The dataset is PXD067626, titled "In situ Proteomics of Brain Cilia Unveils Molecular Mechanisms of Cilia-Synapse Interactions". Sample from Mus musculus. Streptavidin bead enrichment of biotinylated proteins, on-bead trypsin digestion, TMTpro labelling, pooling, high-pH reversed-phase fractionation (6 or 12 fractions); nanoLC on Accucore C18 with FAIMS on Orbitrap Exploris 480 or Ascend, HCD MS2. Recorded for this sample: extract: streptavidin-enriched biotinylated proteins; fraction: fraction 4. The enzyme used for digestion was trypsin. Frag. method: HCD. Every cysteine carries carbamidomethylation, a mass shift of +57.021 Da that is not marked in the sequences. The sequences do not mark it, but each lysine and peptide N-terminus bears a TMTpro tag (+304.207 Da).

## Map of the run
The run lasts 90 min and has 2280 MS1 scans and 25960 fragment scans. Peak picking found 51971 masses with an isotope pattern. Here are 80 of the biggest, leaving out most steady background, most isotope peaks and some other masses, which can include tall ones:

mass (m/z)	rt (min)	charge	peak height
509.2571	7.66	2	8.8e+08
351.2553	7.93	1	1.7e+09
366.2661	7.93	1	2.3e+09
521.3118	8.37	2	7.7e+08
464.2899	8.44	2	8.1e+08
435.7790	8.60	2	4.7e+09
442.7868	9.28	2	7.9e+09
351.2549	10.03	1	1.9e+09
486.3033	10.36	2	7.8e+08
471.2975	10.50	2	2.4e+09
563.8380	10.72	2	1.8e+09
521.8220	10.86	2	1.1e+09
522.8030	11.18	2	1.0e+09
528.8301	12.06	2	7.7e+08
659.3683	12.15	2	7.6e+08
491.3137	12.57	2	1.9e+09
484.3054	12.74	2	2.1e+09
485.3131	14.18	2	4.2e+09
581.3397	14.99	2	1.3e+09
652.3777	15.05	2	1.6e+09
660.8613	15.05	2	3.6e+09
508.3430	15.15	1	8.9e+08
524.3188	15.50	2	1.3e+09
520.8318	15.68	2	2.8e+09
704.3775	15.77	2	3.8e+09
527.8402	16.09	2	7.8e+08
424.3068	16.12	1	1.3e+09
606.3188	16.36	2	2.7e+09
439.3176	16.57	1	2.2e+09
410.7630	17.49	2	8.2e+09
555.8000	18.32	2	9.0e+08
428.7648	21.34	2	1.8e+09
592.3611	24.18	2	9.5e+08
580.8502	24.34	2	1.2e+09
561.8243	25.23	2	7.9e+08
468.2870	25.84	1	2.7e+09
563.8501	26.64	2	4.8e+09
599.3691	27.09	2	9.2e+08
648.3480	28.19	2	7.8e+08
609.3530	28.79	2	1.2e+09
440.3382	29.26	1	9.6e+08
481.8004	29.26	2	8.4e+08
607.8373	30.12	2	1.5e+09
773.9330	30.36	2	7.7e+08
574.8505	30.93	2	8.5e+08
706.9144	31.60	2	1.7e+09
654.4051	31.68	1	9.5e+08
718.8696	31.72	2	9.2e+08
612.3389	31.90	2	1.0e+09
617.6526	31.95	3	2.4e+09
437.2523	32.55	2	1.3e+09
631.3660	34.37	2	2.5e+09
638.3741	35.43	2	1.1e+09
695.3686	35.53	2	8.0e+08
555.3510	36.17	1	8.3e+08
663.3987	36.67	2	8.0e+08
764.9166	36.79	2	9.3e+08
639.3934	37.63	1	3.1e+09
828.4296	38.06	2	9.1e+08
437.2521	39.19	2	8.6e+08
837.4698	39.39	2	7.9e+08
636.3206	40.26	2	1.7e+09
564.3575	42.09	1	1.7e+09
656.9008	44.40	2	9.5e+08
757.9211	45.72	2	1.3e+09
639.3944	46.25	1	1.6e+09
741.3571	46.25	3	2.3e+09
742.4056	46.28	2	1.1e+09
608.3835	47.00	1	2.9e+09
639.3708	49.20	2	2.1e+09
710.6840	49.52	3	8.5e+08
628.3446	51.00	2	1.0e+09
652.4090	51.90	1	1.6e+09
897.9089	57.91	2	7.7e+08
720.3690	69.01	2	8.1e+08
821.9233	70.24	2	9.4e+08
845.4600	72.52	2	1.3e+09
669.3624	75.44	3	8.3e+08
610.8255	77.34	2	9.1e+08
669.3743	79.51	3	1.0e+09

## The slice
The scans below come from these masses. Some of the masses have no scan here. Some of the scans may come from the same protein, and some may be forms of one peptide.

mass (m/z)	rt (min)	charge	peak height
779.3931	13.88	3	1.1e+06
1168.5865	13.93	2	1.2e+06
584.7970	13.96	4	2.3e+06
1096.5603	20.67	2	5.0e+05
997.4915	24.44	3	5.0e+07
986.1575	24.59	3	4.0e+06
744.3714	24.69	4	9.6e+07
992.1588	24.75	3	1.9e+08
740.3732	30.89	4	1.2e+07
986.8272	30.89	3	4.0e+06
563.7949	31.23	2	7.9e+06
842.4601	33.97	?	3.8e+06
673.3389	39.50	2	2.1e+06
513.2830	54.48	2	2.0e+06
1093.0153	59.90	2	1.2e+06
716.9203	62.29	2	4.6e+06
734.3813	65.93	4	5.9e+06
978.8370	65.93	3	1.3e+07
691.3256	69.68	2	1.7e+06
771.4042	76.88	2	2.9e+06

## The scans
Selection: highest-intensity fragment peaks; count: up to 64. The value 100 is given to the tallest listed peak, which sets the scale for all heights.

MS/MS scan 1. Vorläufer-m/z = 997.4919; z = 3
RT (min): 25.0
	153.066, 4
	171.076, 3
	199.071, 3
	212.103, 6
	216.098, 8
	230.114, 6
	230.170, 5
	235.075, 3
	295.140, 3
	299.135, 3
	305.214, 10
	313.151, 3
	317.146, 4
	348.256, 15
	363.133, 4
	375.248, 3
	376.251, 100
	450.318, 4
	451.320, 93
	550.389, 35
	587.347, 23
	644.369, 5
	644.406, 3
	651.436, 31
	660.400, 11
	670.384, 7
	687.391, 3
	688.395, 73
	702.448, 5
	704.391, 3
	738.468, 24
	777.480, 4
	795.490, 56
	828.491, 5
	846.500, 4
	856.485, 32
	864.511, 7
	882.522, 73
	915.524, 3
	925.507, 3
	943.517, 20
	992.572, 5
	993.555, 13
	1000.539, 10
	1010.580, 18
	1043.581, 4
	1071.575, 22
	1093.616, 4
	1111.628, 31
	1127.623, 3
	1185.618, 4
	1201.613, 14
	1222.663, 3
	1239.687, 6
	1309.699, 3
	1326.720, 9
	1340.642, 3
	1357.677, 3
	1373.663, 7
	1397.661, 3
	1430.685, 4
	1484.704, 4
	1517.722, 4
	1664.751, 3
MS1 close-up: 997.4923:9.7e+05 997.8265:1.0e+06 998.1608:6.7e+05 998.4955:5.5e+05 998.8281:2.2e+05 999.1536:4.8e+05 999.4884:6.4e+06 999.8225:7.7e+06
Rank 1: unassigned

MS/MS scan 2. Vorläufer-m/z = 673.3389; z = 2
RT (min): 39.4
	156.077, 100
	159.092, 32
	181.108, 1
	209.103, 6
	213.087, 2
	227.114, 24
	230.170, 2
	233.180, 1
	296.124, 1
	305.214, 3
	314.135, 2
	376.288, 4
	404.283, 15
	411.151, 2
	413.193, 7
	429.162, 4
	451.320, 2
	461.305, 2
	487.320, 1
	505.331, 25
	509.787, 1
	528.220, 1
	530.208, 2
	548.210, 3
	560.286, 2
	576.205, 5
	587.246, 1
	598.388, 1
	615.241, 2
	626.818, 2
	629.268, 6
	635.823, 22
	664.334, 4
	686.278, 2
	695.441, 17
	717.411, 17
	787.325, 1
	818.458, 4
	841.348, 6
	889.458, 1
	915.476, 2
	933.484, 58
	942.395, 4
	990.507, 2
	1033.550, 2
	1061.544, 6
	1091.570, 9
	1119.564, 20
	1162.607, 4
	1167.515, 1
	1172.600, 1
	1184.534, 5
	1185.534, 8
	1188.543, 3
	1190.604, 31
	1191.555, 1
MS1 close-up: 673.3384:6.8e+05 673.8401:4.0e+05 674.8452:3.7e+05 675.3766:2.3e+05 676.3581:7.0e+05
Rank 1: VTPDTDWAH [firm]
Protein: ATP-citrate synthase (Acly, Q91V92)
Explained peaks:
- y1, 156.077
- W immonium, 159.092
- y2-H2O, 209.103
- int. PD, 213.087
- y2, 227.114
- int. TPD-H2O, 296.124
- cleaved tag, 305.214
- int. TPD, 314.135
- a1, 376.288
- b1, 404.283
- y3, 413.193
- int. PDTD, 429.162
- b2-H2O, 487.320
- b2, 505.331
- y4, 528.220
- int. PDTDW, 615.241
- y5, 629.268
- p-H2O++, 664.334
- int. PDTDWA, 686.278
- b4, 717.411
- b5, 818.458
- y7, 841.348
- b6-H2O, 915.476
- b6, 933.484
- y8, 942.395
- a7, 1091.570
- b7, 1119.564
- a8, 1162.607
- b8-H2O, 1172.600
- b8, 1190.604

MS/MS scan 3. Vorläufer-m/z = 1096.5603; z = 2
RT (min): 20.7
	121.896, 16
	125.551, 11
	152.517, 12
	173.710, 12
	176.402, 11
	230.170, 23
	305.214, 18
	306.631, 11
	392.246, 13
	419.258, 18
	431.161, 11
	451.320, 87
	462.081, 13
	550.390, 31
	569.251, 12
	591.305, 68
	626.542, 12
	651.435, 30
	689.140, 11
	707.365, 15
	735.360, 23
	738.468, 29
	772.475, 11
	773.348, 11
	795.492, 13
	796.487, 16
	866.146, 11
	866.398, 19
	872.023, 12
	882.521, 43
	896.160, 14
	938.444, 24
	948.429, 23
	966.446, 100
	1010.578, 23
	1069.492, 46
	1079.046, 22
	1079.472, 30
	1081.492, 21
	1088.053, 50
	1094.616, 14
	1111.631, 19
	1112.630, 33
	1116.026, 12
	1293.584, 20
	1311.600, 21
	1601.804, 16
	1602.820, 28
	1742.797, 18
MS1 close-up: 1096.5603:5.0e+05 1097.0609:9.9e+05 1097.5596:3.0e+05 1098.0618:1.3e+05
Rank 1: NGDGSMSQTQSGSTVK [firm]
Protein: Protease 1 (P15636, Achromobacter lyticus), a common contaminant
Explained peaks:
- cleaved tag, 305.214
- b1, 419.258
- y1, 451.320
- y2, 550.390
- b3, 591.305
- y3, 651.435
- a5, 707.365
- b5, 735.360
- y4, 738.468
- y5, 795.492
- b6, 866.398
- y6, 882.521
- y7, 1010.578
- b8, 1081.492
- p-NH3++, 1088.053
- y8, 1111.631
- b10-NH3, 1293.584
- y13, 1601.804
- y13 isotope, 1602.820

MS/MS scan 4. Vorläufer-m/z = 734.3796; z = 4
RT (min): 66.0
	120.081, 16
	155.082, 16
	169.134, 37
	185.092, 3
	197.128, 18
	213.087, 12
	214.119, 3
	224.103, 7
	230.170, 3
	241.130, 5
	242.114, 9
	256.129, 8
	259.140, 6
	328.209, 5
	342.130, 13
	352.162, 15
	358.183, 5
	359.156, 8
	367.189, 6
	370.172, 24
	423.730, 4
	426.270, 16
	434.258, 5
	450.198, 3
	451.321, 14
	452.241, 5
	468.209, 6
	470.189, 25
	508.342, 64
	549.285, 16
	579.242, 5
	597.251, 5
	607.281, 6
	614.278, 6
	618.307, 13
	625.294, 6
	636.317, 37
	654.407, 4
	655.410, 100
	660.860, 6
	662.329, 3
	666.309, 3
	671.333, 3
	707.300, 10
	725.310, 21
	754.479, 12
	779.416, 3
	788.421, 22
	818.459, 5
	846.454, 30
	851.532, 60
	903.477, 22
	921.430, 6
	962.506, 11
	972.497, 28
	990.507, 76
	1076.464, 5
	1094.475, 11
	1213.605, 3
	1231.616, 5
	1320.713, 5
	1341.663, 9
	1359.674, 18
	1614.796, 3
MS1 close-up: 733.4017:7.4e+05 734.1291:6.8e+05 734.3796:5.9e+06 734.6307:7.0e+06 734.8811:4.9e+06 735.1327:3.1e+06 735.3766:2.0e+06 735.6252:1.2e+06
Rank 1: EDSPLGSPGSQPGTPDEQPVFGK [firm]
Protein: Ermin (Ermn, Q5EBJ4)
Explained peaks:
- F immonium, 120.081
- int. PG, 155.082
- int. PV-CO, 169.134
- int. SP, 185.092
- int. PV, 197.128
- int. PD, 213.087
- int. GSP-H2O, 224.103
- int. GSP, 242.114
- int. PGT, 256.129
- y3++, 328.209
- int. PDE, 342.130
- int. PGSQ, 370.172
- y5++, 426.270
- b1, 434.258
- y1, 451.321
- int. PGTPD, 468.209
- int. PDEQ, 470.189
- y2, 508.342
- b2, 549.285
- int. PGTPDE, 597.251
- b3-H2O, 618.307
- b3, 636.317
- y3, 655.410
- y9++, 660.860
- int. PDEQPV, 666.309
- y4, 754.479
- y12-H2O++, 779.416
- y12++, 788.421
- a5, 818.459
- b5, 846.454
- y5, 851.532
- b6, 903.477
- a7, 962.506
- b7-H2O, 972.497
- b7, 990.507
- b10-H2O, 1213.605
- b10, 1231.616
- y9, 1320.713
- b11-H2O, 1341.663
- b11, 1359.674
- b14, 1614.796

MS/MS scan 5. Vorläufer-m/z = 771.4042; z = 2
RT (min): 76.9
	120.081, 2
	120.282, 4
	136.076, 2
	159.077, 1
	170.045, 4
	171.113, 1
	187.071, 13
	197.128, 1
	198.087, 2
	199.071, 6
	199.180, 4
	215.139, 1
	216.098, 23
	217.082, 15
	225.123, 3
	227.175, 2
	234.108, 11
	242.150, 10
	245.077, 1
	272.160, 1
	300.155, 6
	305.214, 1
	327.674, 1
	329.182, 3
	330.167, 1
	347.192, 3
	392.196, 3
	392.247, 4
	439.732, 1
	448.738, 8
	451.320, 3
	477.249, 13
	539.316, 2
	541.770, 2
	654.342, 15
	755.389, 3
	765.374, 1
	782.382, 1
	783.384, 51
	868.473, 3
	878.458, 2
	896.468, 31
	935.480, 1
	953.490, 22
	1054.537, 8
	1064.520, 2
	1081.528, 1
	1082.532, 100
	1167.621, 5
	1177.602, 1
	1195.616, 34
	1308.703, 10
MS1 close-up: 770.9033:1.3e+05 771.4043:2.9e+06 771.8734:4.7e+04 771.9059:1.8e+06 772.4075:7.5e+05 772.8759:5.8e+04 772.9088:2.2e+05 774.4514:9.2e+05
Rank 1: SFDELGEIIQS [firm]
Protein: ATP-citrate synthase (Acly, Q91V92)
Explained peaks:
- F immonium, 120.081
- int. GE-CO, 159.077
- int. LG, 171.113
- int. GE, 187.071
- int. II-CO, 199.180
- y2-H2O, 216.098
- y2-NH3, 217.082
- int. II, 227.175
- y2, 234.108
- int. IQ, 242.150
- int. DE, 245.077
- int. ELG, 300.155
- cleaved tag, 305.214
- y3-H2O, 329.182
- y3-NH3, 330.167
- y3, 347.192
- b1, 392.247
- b2, 539.316
- b3, 654.342
- a4, 755.389
- b4-H2O, 765.374
- b4, 783.384
- a5, 868.473
- b5-H2O, 878.458
- b5, 896.468
- b6-H2O, 935.480
- b6, 953.490
- a7, 1054.537
- b7-H2O, 1064.520
- b7, 1082.532
- a8, 1167.621
- b8-H2O, 1177.602
- b8, 1195.616
- b9, 1308.703

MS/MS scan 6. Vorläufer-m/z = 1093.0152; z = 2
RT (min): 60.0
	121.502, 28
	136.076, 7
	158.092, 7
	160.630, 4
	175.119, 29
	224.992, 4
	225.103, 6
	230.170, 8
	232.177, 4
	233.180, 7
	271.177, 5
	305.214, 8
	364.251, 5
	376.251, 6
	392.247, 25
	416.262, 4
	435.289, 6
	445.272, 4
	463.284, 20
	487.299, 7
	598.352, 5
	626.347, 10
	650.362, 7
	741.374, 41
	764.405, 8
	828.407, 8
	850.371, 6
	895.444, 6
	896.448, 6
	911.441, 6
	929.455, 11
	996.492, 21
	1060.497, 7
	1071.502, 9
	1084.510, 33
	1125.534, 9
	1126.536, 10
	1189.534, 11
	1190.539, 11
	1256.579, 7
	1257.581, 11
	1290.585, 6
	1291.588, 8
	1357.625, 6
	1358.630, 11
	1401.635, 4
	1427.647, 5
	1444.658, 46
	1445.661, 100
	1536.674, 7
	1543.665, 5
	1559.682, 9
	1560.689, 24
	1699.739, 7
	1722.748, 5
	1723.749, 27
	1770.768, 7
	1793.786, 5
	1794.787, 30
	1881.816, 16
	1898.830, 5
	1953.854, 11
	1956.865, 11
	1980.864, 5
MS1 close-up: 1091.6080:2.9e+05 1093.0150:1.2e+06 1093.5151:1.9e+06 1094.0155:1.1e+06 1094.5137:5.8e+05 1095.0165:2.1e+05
Rank 1: SAYDSTMETMNYAQIR [firm]
Protein: ATP-citrate synthase (Acly, Q91V92)
Explained peaks:
- Y immonium, 136.076
- y1-NH3, 158.092
- y1, 175.119
- y2-NH3, 271.177
- cleaved tag, 305.214
- a1, 364.251
- b1, 392.247
- y3, 416.262
- a2, 435.289
- b2-H2O, 445.272
- b2, 463.284
- y4, 487.299
- a3, 598.352
- b3, 626.347
- y5, 650.362
- b4, 741.374
- y6, 764.405
- b5, 828.407
- y7, 895.444
- y7 isotope, 896.448
- b6-H2O, 911.441
- b6, 929.455
- y8, 996.492
- b7, 1060.497
- p-NH3++, 1084.510
- y9, 1125.534
- y9 isotope, 1126.536
- b8, 1189.534
- b8 isotope, 1190.539
- y10, 1256.579
- b9, 1290.585
- b9 isotope, 1291.588
- y11, 1357.625
- y12, 1444.658
- y13, 1559.682
- y14, 1722.748
- y15, 1793.786

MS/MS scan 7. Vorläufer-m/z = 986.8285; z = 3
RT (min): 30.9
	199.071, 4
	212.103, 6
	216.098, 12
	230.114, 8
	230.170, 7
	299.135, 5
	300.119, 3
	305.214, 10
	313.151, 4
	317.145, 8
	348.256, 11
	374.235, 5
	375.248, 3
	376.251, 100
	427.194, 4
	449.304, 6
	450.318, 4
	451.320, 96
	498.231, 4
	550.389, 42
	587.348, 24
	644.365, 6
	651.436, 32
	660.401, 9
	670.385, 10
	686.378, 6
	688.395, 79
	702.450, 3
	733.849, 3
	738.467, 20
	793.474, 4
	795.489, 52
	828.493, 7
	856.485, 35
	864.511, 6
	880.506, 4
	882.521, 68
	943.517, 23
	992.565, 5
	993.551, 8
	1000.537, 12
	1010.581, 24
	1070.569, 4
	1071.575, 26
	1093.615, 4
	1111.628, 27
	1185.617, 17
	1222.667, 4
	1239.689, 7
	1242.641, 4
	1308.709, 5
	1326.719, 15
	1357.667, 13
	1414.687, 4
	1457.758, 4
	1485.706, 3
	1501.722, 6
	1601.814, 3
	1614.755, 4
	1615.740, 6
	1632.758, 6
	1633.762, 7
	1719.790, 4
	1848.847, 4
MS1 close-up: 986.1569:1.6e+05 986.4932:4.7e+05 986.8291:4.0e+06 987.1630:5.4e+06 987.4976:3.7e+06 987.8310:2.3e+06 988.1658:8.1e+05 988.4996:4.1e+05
Relative to scan 3, the neutral mass is about 766.36 Da heavier. The peaks in common include that scan's y2, y3, y4, y5, y6, y7, y8 and y13. Moved by the same mass: scan 3's b1 to 1185.617 (b10 here), b3 to 1357.667 (b12 here), b5 to 1501.722 (b14 here), b6 to 1632.758 (b15 here).
Rank 1: APNTPASGANGDGSMSQTQSGSTVK [firm]
Protein: Protease 1 (P15636, Achromobacter lyticus), a common contaminant
Explained peaks:
- int. PN, 212.103
- int. NT, 216.098
- int. QT, 230.114
- int. SQT-H2O, 299.135
- cleaved tag, 305.214
- int. PNT, 313.151
- int. SQT, 317.145
- a1, 348.256
- b1, 376.251
- y1, 451.320
- int. PASGAN, 498.231
- y2, 550.389
- b3, 587.348
- y3, 651.436
- a4, 660.401
- b4-H2O, 670.385
- b4, 688.395
- y4, 738.467
- y5, 795.489
- a6, 828.493
- b6, 856.485
- y6-H2O, 864.511
- y6, 882.521
- b7, 943.517
- y7-H2O, 992.565
- y7-NH3, 993.551
- b8, 1000.537
- y7, 1010.581
- b9, 1071.575
- y8-H2O, 1093.615
- y8, 1111.628
- b10, 1185.617
- y9-NH3, 1222.667
- y9, 1239.689
- b11, 1242.641
- y10-H2O, 1308.709
- y10, 1326.719
- b12, 1357.667
- b13, 1414.687
- y11, 1457.758
- b14, 1501.722
- y13, 1601.814
- b15-H2O, 1614.755
- b15-NH3, 1615.740
- b15, 1632.758
- b15 isotope, 1633.762
- b16, 1719.790

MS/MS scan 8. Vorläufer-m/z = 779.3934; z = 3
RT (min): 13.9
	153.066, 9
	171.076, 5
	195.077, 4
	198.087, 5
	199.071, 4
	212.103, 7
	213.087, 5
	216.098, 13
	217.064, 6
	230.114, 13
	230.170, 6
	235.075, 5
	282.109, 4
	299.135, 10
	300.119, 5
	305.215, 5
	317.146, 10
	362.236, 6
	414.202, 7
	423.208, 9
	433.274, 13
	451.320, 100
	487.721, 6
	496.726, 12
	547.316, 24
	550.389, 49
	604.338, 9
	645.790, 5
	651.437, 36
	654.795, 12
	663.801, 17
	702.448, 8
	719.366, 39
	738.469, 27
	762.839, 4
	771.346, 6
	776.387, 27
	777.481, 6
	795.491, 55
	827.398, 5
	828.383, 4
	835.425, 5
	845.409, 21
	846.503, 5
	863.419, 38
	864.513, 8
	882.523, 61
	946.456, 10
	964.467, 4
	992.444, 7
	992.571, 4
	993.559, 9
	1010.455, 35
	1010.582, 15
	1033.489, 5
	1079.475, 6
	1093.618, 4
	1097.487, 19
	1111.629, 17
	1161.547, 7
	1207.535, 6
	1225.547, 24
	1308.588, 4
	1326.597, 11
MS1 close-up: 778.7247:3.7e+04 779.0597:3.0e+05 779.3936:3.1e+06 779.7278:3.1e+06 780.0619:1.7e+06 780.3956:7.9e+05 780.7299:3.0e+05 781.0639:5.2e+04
Against scan 3, this peptide measures about 144.05 Da heavier. The peaks in common include that scan's y1, y2, y3, y4, y5, y6, y7 and y8. Moved by the same mass: that scan's b6 to 1010.455 (b8 here), b8 to 1225.547 (b10 here).
Rank 1: GANGDGSM[+15.9949]SQTQSGSTVK [firm]
Protein: Protease 1 (P15636, Achromobacter lyticus), a common contaminant
Explained peaks:
- int. SQ-H2O, 198.087
- int. QT-H2O, 212.103
- int. SQ, 216.098
- int. SM[+15.9949]-H2O, 217.064
- int. QT, 230.114
- int. SM[+15.9949], 235.075
- int. SQT-H2O, 299.135
- cleaved tag, 305.215
- int. SQT, 317.146
- b1, 362.236
- b2, 433.274
- y1, 451.320
- b3, 547.316
- y2, 550.389
- b4, 604.338
- y3, 651.437
- b5, 719.366
- y4, 738.469
- b6, 776.387
- y5-H2O, 777.481
- y5, 795.491
- a7, 835.425
- b7-H2O, 845.409
- b7, 863.419
- y6-H2O, 864.513
- y6, 882.523
- b8-CH4SO, 946.456
- b8-H2O, 992.444
- y7-H2O, 992.571
- y7-NH3, 993.559
- b8, 1010.455
- y7, 1010.582
- b9-CH4SO, 1033.489
- b9-H2O, 1079.475
- y8-H2O, 1093.618
- b9, 1097.487
- y8, 1111.629
- b10-CH4SO, 1161.547
- b10-H2O, 1207.535
- b10, 1225.547
- b11-H2O, 1308.588
- b11, 1326.597

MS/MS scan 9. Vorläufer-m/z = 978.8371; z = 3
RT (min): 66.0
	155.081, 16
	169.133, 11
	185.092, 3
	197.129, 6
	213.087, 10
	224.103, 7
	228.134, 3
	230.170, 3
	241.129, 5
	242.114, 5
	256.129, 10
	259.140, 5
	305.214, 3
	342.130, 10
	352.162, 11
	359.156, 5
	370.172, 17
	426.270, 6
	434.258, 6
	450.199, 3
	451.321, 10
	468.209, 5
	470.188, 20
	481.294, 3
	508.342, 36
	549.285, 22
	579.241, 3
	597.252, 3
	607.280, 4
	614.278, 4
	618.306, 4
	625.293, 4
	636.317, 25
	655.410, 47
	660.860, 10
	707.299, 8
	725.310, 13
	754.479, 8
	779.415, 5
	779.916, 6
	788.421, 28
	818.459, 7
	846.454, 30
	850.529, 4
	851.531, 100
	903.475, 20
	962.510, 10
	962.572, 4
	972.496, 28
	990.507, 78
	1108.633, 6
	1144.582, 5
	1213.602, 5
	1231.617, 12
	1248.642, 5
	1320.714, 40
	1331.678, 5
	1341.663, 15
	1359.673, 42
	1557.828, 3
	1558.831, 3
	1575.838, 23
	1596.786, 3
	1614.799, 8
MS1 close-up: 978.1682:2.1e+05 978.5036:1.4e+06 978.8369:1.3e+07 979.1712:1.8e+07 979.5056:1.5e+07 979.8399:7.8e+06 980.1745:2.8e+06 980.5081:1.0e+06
Same neutral mass as scan 4, in a different charge state and at about the same time. The peaks in common include that scan's y2, y3, y4, y5, y5++, y9, y9++ and y12++.
Rank 1: EDSPLGSPGSQPGTPDEQPVFGK [firm]
Protein: Ermin (Ermn, Q5EBJ4)
Explained peaks:
- int. PG, 155.081
- int. PV-CO, 169.133
- int. SP, 185.092
- int. PV, 197.129
- int. PD, 213.087
- int. GSP-H2O, 224.103
- int. GSP, 242.114
- int. PGT, 256.129
- cleaved tag, 305.214
- int. PDE, 342.130
- int. PGSQ, 370.172
- y5++, 426.270
- b1, 434.258
- y1, 451.321
- int. PGTPD, 468.209
- int. PDEQ, 470.188
- y2, 508.342
- b2, 549.285
- int. PGTPDE, 597.252
- b3-H2O, 618.306
- b3, 636.317
- y3, 655.410
- y9++, 660.860
- y4, 754.479
- y12-H2O++, 779.415
- y12-NH3++, 779.916
- y12++, 788.421
- a5, 818.459
- b5, 846.454
- y5, 851.531
- b6, 903.475
- a7, 962.510
- y6-NH3, 962.572
- b7-H2O, 972.496
- b7, 990.507
- y7, 1108.633
- b9, 1144.582
- b10-H2O, 1213.602
- b10, 1231.617
- y9, 1320.714
- a11, 1331.678
- b11-H2O, 1341.663
- b11, 1359.673
- y12-H2O, 1557.828
- y12-H2O isotope, 1558.831
- y12, 1575.838
- b14-H2O, 1596.786
- b14, 1614.799

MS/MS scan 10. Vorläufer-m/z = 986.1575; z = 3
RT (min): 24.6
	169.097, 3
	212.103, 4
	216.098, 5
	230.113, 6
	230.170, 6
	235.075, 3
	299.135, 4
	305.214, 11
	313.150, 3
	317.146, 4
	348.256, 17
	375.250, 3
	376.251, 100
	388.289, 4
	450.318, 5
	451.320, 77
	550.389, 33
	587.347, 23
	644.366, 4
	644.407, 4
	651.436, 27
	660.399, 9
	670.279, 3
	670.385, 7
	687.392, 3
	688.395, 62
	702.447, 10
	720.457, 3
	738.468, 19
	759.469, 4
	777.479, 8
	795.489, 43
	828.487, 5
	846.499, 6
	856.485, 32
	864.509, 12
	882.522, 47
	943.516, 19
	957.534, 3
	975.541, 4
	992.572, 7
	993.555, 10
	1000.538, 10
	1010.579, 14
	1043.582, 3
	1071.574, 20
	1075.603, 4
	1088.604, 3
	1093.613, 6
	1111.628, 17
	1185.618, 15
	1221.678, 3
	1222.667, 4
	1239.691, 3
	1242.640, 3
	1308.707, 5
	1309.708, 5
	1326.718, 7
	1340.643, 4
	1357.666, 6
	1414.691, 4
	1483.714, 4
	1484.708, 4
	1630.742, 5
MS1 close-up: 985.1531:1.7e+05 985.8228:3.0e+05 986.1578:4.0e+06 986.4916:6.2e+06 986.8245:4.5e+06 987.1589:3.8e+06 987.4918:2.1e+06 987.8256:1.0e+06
Relative to scan 7, this peptide measures about 2.01 Da lighter. Recurring here: that scan's y3, y4, y5, y6, y7, y8, y9 and y10. Shifted by that mass: that scan's b15 to 1630.742.
Rank 1: APNTPASGANGDGS[-18.0106]M[+15.9949]SQTQSGSTVK [fair] / APNTPASGANGDGSM[+15.9949]S[-18.0106]QTQSGSTVK [speculative]
Protein: Protease 1 (P15636, Achromobacter lyticus), a common contaminant
Explained peaks, assuming the first:
- int. PA, 169.097
- int. PN, 212.103
- int. NT, 216.098
- int. QT, 230.113
- int. M[+15.9949]S, 235.075
- int. SQT-H2O, 299.135
- cleaved tag, 305.214
- int. PNT, 313.150
- int. SQT, 317.146
- a1, 348.256
- b1, 376.251
- y1, 451.320
- y2, 550.389
- b3, 587.347
- y3, 651.436
- a4, 660.399
- b4-H2O, 670.385
- b4, 688.395
- y4-H2O, 720.457
- y4, 738.468
- y5-H2O, 777.479
- y5, 795.489
- a6, 828.487
- b6, 856.485
- y6-H2O, 864.509
- y6, 882.522
- b7, 943.516
- y7-H2O, 992.572
- y7-NH3, 993.555
- b8, 1000.538
- y7, 1010.579
- a9, 1043.582
- b9, 1071.574
- y8-H2O, 1093.613
- y8, 1111.628
- b10, 1185.618
- y9-H2O, 1221.678
- y9-NH3, 1222.667
- y9, 1239.691
- b11, 1242.640
- y10-H2O, 1308.707
- y10-H2O isotope, 1309.708
- y10, 1326.718
- b12-NH3, 1340.643
- b12, 1357.666
- b13, 1414.691
- b14, 1483.714
- b14 isotope, 1484.708
- b15, 1630.742

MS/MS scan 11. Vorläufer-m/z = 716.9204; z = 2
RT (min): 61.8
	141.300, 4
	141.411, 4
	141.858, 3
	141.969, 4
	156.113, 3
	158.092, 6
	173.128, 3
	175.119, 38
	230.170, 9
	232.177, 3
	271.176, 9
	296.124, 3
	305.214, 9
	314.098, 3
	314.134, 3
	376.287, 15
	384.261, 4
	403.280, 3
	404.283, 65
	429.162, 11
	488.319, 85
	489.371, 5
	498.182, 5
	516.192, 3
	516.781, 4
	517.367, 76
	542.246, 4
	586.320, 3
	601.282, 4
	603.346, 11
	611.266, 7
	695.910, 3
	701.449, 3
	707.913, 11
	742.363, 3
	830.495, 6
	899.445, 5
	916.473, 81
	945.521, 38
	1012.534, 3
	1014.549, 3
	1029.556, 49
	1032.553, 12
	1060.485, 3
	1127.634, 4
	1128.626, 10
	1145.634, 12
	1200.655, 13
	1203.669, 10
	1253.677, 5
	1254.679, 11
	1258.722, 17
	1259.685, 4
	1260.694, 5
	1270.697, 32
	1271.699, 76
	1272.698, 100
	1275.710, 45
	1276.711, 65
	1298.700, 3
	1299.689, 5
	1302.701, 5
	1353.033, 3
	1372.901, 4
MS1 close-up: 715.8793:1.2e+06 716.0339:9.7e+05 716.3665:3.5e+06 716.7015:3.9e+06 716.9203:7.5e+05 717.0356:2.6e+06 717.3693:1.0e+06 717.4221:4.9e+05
Rank 1: VIPSEDSLIR [firm]
Protein: Phosphatidate phosphatase LPIN2 (Lpin2, Q99PI5)
Explained peaks:
- y1-NH3, 158.092
- y1, 175.119
- y2-NH3, 271.176
- int. PSE-H2O, 296.124
- cleaved tag, 305.214
- int. PSE, 314.134
- a1, 376.287
- y3-NH3, 384.261
- b1, 404.283
- int. PSED, 429.162
- y4, 488.319
- a2, 489.371
- int. PSEDS, 516.192
- b2, 517.367
- y5-NH3, 586.320
- y5, 603.346
- b4, 701.449
- p-H2O++, 707.913
- b5, 830.495
- y8-NH3, 899.445
- y8, 916.473
- b6, 945.521
- y9-NH3, 1012.534
- b7-H2O, 1014.549
- y9, 1029.556
- b7, 1032.553
- b8-H2O, 1127.634
- b8, 1145.634
- b9, 1258.722

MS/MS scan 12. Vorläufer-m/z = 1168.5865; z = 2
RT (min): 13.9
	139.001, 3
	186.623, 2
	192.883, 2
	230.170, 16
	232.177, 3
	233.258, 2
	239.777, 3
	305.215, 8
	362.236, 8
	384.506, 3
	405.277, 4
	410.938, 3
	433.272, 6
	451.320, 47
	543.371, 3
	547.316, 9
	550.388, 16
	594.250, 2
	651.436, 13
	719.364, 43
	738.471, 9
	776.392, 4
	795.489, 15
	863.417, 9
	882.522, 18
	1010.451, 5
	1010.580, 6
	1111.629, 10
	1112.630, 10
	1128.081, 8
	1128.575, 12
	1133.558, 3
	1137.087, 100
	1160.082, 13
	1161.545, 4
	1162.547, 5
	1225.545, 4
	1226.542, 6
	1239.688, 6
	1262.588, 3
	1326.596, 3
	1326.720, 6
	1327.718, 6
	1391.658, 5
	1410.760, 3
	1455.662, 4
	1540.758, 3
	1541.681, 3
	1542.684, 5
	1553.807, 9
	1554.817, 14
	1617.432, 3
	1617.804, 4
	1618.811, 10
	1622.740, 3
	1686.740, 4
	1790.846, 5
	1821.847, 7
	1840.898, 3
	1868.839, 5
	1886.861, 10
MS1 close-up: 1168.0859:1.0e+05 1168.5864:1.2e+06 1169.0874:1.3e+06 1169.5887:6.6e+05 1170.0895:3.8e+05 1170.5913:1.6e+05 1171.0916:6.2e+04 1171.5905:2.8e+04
The same neutral mass as scan 8, in a different charge state and at about the same time. Shared peaks include that scan's y1, y2, y3, y4, y5, y6, y7 and y8.
Rank 1: GANGDGSM[+15.9949]SQTQSGSTVK [firm]
Protein: Protease 1 (P15636, Achromobacter lyticus), a common contaminant
Explained peaks:
- cleaved tag, 305.215
- b1, 362.236
- a2, 405.277
- b2, 433.272
- y1, 451.320
- b3, 547.316
- y2, 550.388
- y3, 651.436
- b5, 719.364
- y4, 738.471
- b6, 776.392
- y5, 795.489
- b7, 863.417
- y6, 882.522
- b8, 1010.451
- y7, 1010.580
- y8, 1111.629
- y8 isotope, 1112.630
- p-NH3++, 1160.082
- b10-CH4SO, 1161.545
- b10-CH4SO isotope, 1162.547
- b10, 1225.545
- b10 isotope, 1226.542
- y9, 1239.688
- b11-CH4SO, 1262.588
- b11, 1326.596
- y10, 1326.720
- y10 isotope, 1327.718
- b13, 1541.681
- b13 isotope, 1542.684
- y13-CH4SO, 1553.807
- y13-CH4SO isotope, 1554.817
- y13, 1617.804
- b17-CH4SO, 1821.847
- b17-NH3, 1868.839
- y16-NH3, 1886.861

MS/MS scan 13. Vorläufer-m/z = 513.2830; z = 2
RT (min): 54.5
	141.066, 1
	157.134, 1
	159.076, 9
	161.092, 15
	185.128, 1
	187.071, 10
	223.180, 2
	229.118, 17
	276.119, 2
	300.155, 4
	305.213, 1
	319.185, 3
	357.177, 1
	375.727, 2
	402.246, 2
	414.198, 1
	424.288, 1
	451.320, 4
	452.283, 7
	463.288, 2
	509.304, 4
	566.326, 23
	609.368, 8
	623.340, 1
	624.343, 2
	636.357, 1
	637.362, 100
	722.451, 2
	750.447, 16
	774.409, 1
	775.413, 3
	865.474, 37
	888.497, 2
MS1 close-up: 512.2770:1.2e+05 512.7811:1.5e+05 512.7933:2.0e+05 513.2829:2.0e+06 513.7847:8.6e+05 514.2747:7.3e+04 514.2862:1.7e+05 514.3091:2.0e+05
Rank 1: FGGALDAA [firm]
Protein: ATP-citrate synthase (Acly, Q91V92)
Explained peaks:
- int. AL-CO, 157.134
- int. DA-CO, 159.076
- y2, 161.092
- int. AL, 185.128
- int. DA, 187.071
- int. LD, 229.118
- y3, 276.119
- int. ALD, 300.155
- cleaved tag, 305.213
- int. GALD, 357.177
- a1, 424.288
- b1, 452.283
- b2, 509.304
- b3, 566.326
- a4, 609.368
- b4, 637.362
- a5, 722.451
- b5, 750.447
- b6, 865.474

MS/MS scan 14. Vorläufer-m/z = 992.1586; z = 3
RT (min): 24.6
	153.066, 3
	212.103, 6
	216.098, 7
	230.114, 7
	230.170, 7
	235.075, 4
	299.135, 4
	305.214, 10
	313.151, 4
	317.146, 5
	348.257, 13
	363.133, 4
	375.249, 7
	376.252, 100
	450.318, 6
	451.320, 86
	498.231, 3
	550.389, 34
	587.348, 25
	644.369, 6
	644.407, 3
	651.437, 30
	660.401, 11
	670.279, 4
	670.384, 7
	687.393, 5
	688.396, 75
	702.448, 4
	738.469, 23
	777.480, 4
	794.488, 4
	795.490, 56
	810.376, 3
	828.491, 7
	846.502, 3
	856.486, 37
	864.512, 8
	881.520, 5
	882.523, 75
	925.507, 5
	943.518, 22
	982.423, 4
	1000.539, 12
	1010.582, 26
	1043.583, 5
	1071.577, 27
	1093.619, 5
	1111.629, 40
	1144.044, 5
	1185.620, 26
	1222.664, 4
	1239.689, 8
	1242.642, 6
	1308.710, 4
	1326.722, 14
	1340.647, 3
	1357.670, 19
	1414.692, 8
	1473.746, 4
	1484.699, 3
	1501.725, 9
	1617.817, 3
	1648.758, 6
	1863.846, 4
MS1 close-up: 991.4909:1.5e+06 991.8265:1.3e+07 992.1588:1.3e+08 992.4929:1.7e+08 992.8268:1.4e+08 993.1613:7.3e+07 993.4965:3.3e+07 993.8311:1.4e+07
Against scan 7, this peptide measures about 15.99 Da heavier. The peaks in common include scan 7's y3, y4, y5, y6, y7, y8, y9 and y10. Shifted by that mass: that scan's b15 to 1648.758, y11 to 1473.746, y13 to 1617.817.
Rank 1: APNTPASGANGDGSM[+15.9949]SQTQSGSTVK [firm]
Protein: Protease 1 (P15636, Achromobacter lyticus), a common contaminant
Explained peaks:
- int. PN, 212.103
- int. NT, 216.098
- int. QT, 230.114
- int. SM[+15.9949], 235.075
- int. SQT-H2O, 299.135
- cleaved tag, 305.214
- int. PNT, 313.151
- int. SQT, 317.146
- a1, 348.257
- int. M[+15.9949]SQ, 363.133
- b1, 376.252
- y1, 451.320
- int. PASGAN, 498.231
- y2, 550.389
- b3, 587.348
- y3, 651.437
- a4, 660.401
- b4-H2O, 670.384
- b4, 688.396
- y4, 738.469
- y5-H2O, 777.480
- y5, 795.490
- a6, 828.491
- b6, 856.486
- y6-H2O, 864.512
- y6, 882.523
- b7-H2O, 925.507
- b7, 943.518
- b8, 1000.539
- y7, 1010.582
- a9, 1043.583
- b9, 1071.577
- y8-H2O, 1093.619
- y8, 1111.629
- y21++, 1144.044
- b10, 1185.620
- y9-NH3, 1222.664
- y9, 1239.689
- b11, 1242.642
- y10-H2O, 1308.710
- y10, 1326.722
- b12-NH3, 1340.647
- b12, 1357.670
- b13, 1414.692
- y11, 1473.746
- b14-NH3, 1484.699
- b14, 1501.725
- y13, 1617.817
- b15, 1648.758
- b17, 1863.846

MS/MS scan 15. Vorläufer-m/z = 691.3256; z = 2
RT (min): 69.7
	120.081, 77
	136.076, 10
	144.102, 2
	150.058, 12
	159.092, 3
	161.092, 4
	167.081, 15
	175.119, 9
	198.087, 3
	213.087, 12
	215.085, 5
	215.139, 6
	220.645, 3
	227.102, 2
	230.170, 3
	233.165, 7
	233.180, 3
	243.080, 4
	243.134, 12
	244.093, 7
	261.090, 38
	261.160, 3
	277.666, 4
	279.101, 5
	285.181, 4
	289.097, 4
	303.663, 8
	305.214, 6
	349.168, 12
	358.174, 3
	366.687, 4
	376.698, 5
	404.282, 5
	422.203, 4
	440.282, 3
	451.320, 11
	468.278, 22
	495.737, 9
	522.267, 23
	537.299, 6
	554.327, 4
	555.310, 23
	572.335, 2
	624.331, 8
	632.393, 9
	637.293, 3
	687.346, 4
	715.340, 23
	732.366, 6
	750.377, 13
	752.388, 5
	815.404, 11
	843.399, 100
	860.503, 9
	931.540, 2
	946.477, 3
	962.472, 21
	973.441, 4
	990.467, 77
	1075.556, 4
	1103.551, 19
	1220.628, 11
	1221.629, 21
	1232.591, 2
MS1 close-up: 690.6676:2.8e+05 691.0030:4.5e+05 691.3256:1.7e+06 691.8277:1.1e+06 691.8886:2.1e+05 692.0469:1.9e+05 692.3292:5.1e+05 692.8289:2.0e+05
Rank 1: YSCQFIEM [firm]
Protein: ATP-citrate synthase (Acly, Q91V92)
Explained peaks:
- F immonium, 120.081
- Y immonium, 136.076
- y1, 150.058
- int. IE-CO, 215.139
- int. FI-CO, 233.165
- int. IE, 243.134
- y2-H2O, 261.090
- int. FI, 261.160
- y2, 279.101
- int. CQ, 289.097
- cleaved tag, 305.214
- a1, 440.282
- b1, 468.278
- b2-H2O, 537.299
- b2, 555.310
- a3, 687.346
- b3, 715.340
- a4, 815.404
- b4, 843.399
- a5, 962.472
- b5-NH3, 973.441
- b5, 990.467
- a6, 1075.556
- b6, 1103.551
- b7, 1232.591

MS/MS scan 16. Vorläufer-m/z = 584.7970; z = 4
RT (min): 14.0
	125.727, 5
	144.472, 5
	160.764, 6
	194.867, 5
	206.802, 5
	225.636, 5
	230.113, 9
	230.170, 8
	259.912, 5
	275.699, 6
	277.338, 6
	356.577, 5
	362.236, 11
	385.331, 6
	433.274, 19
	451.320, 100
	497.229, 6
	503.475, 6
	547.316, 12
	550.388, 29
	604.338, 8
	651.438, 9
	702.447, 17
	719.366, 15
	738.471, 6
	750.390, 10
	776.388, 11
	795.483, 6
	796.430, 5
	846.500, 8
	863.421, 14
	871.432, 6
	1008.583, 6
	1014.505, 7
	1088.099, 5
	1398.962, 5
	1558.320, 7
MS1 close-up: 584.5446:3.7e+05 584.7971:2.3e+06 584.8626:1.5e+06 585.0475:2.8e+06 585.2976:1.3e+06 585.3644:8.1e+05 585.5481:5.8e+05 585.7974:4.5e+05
The same neutral mass as scan 12, at another charge and at about the same time. Shared peaks include that scan's b5, b6, b7, y1, y2, y3, y4 and y5.
Rank 1: GANGDGSM[+15.9949]SQTQSGSTVK [firm]
Protein: Protease 1 (P15636, Achromobacter lyticus), a common contaminant
Explained peaks:
- int. QT, 230.113
- y2++, 275.699
- b1, 362.236
- b2, 433.274
- y1, 451.320
- b3, 547.316
- y2, 550.388
- b4, 604.338
- y3, 651.438
- b5, 719.366
- y4, 738.471
- b6, 776.388
- y5, 795.483
- b7, 863.421

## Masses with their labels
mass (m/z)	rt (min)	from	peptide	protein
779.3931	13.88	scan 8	GANGDGSM[+15.9949]SQTQSGSTVK	Protease 1 (P15636) of Achromobacter lyticus, a contaminant
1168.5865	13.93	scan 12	GANGDGSM[+15.9949]SQTQSGSTVK	Protease 1 (P15636) of Achromobacter lyticus, a contaminant
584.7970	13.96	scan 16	GANGDGSM[+15.9949]SQTQSGSTVK	Protease 1 (P15636) of Achromobacter lyticus, a contaminant
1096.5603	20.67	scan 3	NGDGSMSQTQSGSTVK	Protease 1 (P15636) of Achromobacter lyticus, a contaminant
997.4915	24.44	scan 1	unassigned	-
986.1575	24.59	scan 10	APNTPASGANGDGS[-18.0106]M[+15.9949]SQTQSGSTVK (site uncertain)	Protease 1 (P15636) of Achromobacter lyticus, a contaminant
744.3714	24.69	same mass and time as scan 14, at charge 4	APNTPASGANGDGSM[+15.9949]SQTQSGSTVK	Protease 1 (P15636) of Achromobacter lyticus, a contaminant
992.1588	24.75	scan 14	APNTPASGANGDGSM[+15.9949]SQTQSGSTVK	Protease 1 (P15636) of Achromobacter lyticus, a contaminant
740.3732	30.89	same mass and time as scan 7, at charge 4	APNTPASGANGDGSMSQTQSGSTVK	Protease 1 (P15636) of Achromobacter lyticus, a contaminant
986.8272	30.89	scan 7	APNTPASGANGDGSMSQTQSGSTVK	Protease 1 (P15636) of Achromobacter lyticus, a contaminant
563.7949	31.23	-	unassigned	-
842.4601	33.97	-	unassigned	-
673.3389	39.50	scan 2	VTPDTDWAH	Acly
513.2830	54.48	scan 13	FGGALDAA	Acly
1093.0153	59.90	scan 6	SAYDSTMETMNYAQIR	Acly
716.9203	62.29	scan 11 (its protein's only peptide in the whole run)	VIPSEDSLIR	Lpin2 (rests on one peptide)
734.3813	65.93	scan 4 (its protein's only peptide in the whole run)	EDSPLGSPGSQPGTPDEQPVFGK	Ermn (rests on one peptide)
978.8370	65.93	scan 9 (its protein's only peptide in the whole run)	EDSPLGSPGSQPGTPDEQPVFGK	Ermn (rests on one peptide)
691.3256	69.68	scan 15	YSCQFIEM	Acly
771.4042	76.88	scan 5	SFDELGEIIQS	Acly

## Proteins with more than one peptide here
- Scans 2, 5, 6, 13 and 15: 5 peptides of ATP-citrate synthase (Acly, Q91V92). These scans cover residues 34-42, 567-582, 779-789, 875-882 and 925-932 of its 1091 residues.
- Scans 3, 7, 8, 10, 12, 14 and 16: 3 peptides of Protease 1 (P15636, Achromobacter lyticus), a common contaminant. These scans cover residues 287-311 of its 653 residues.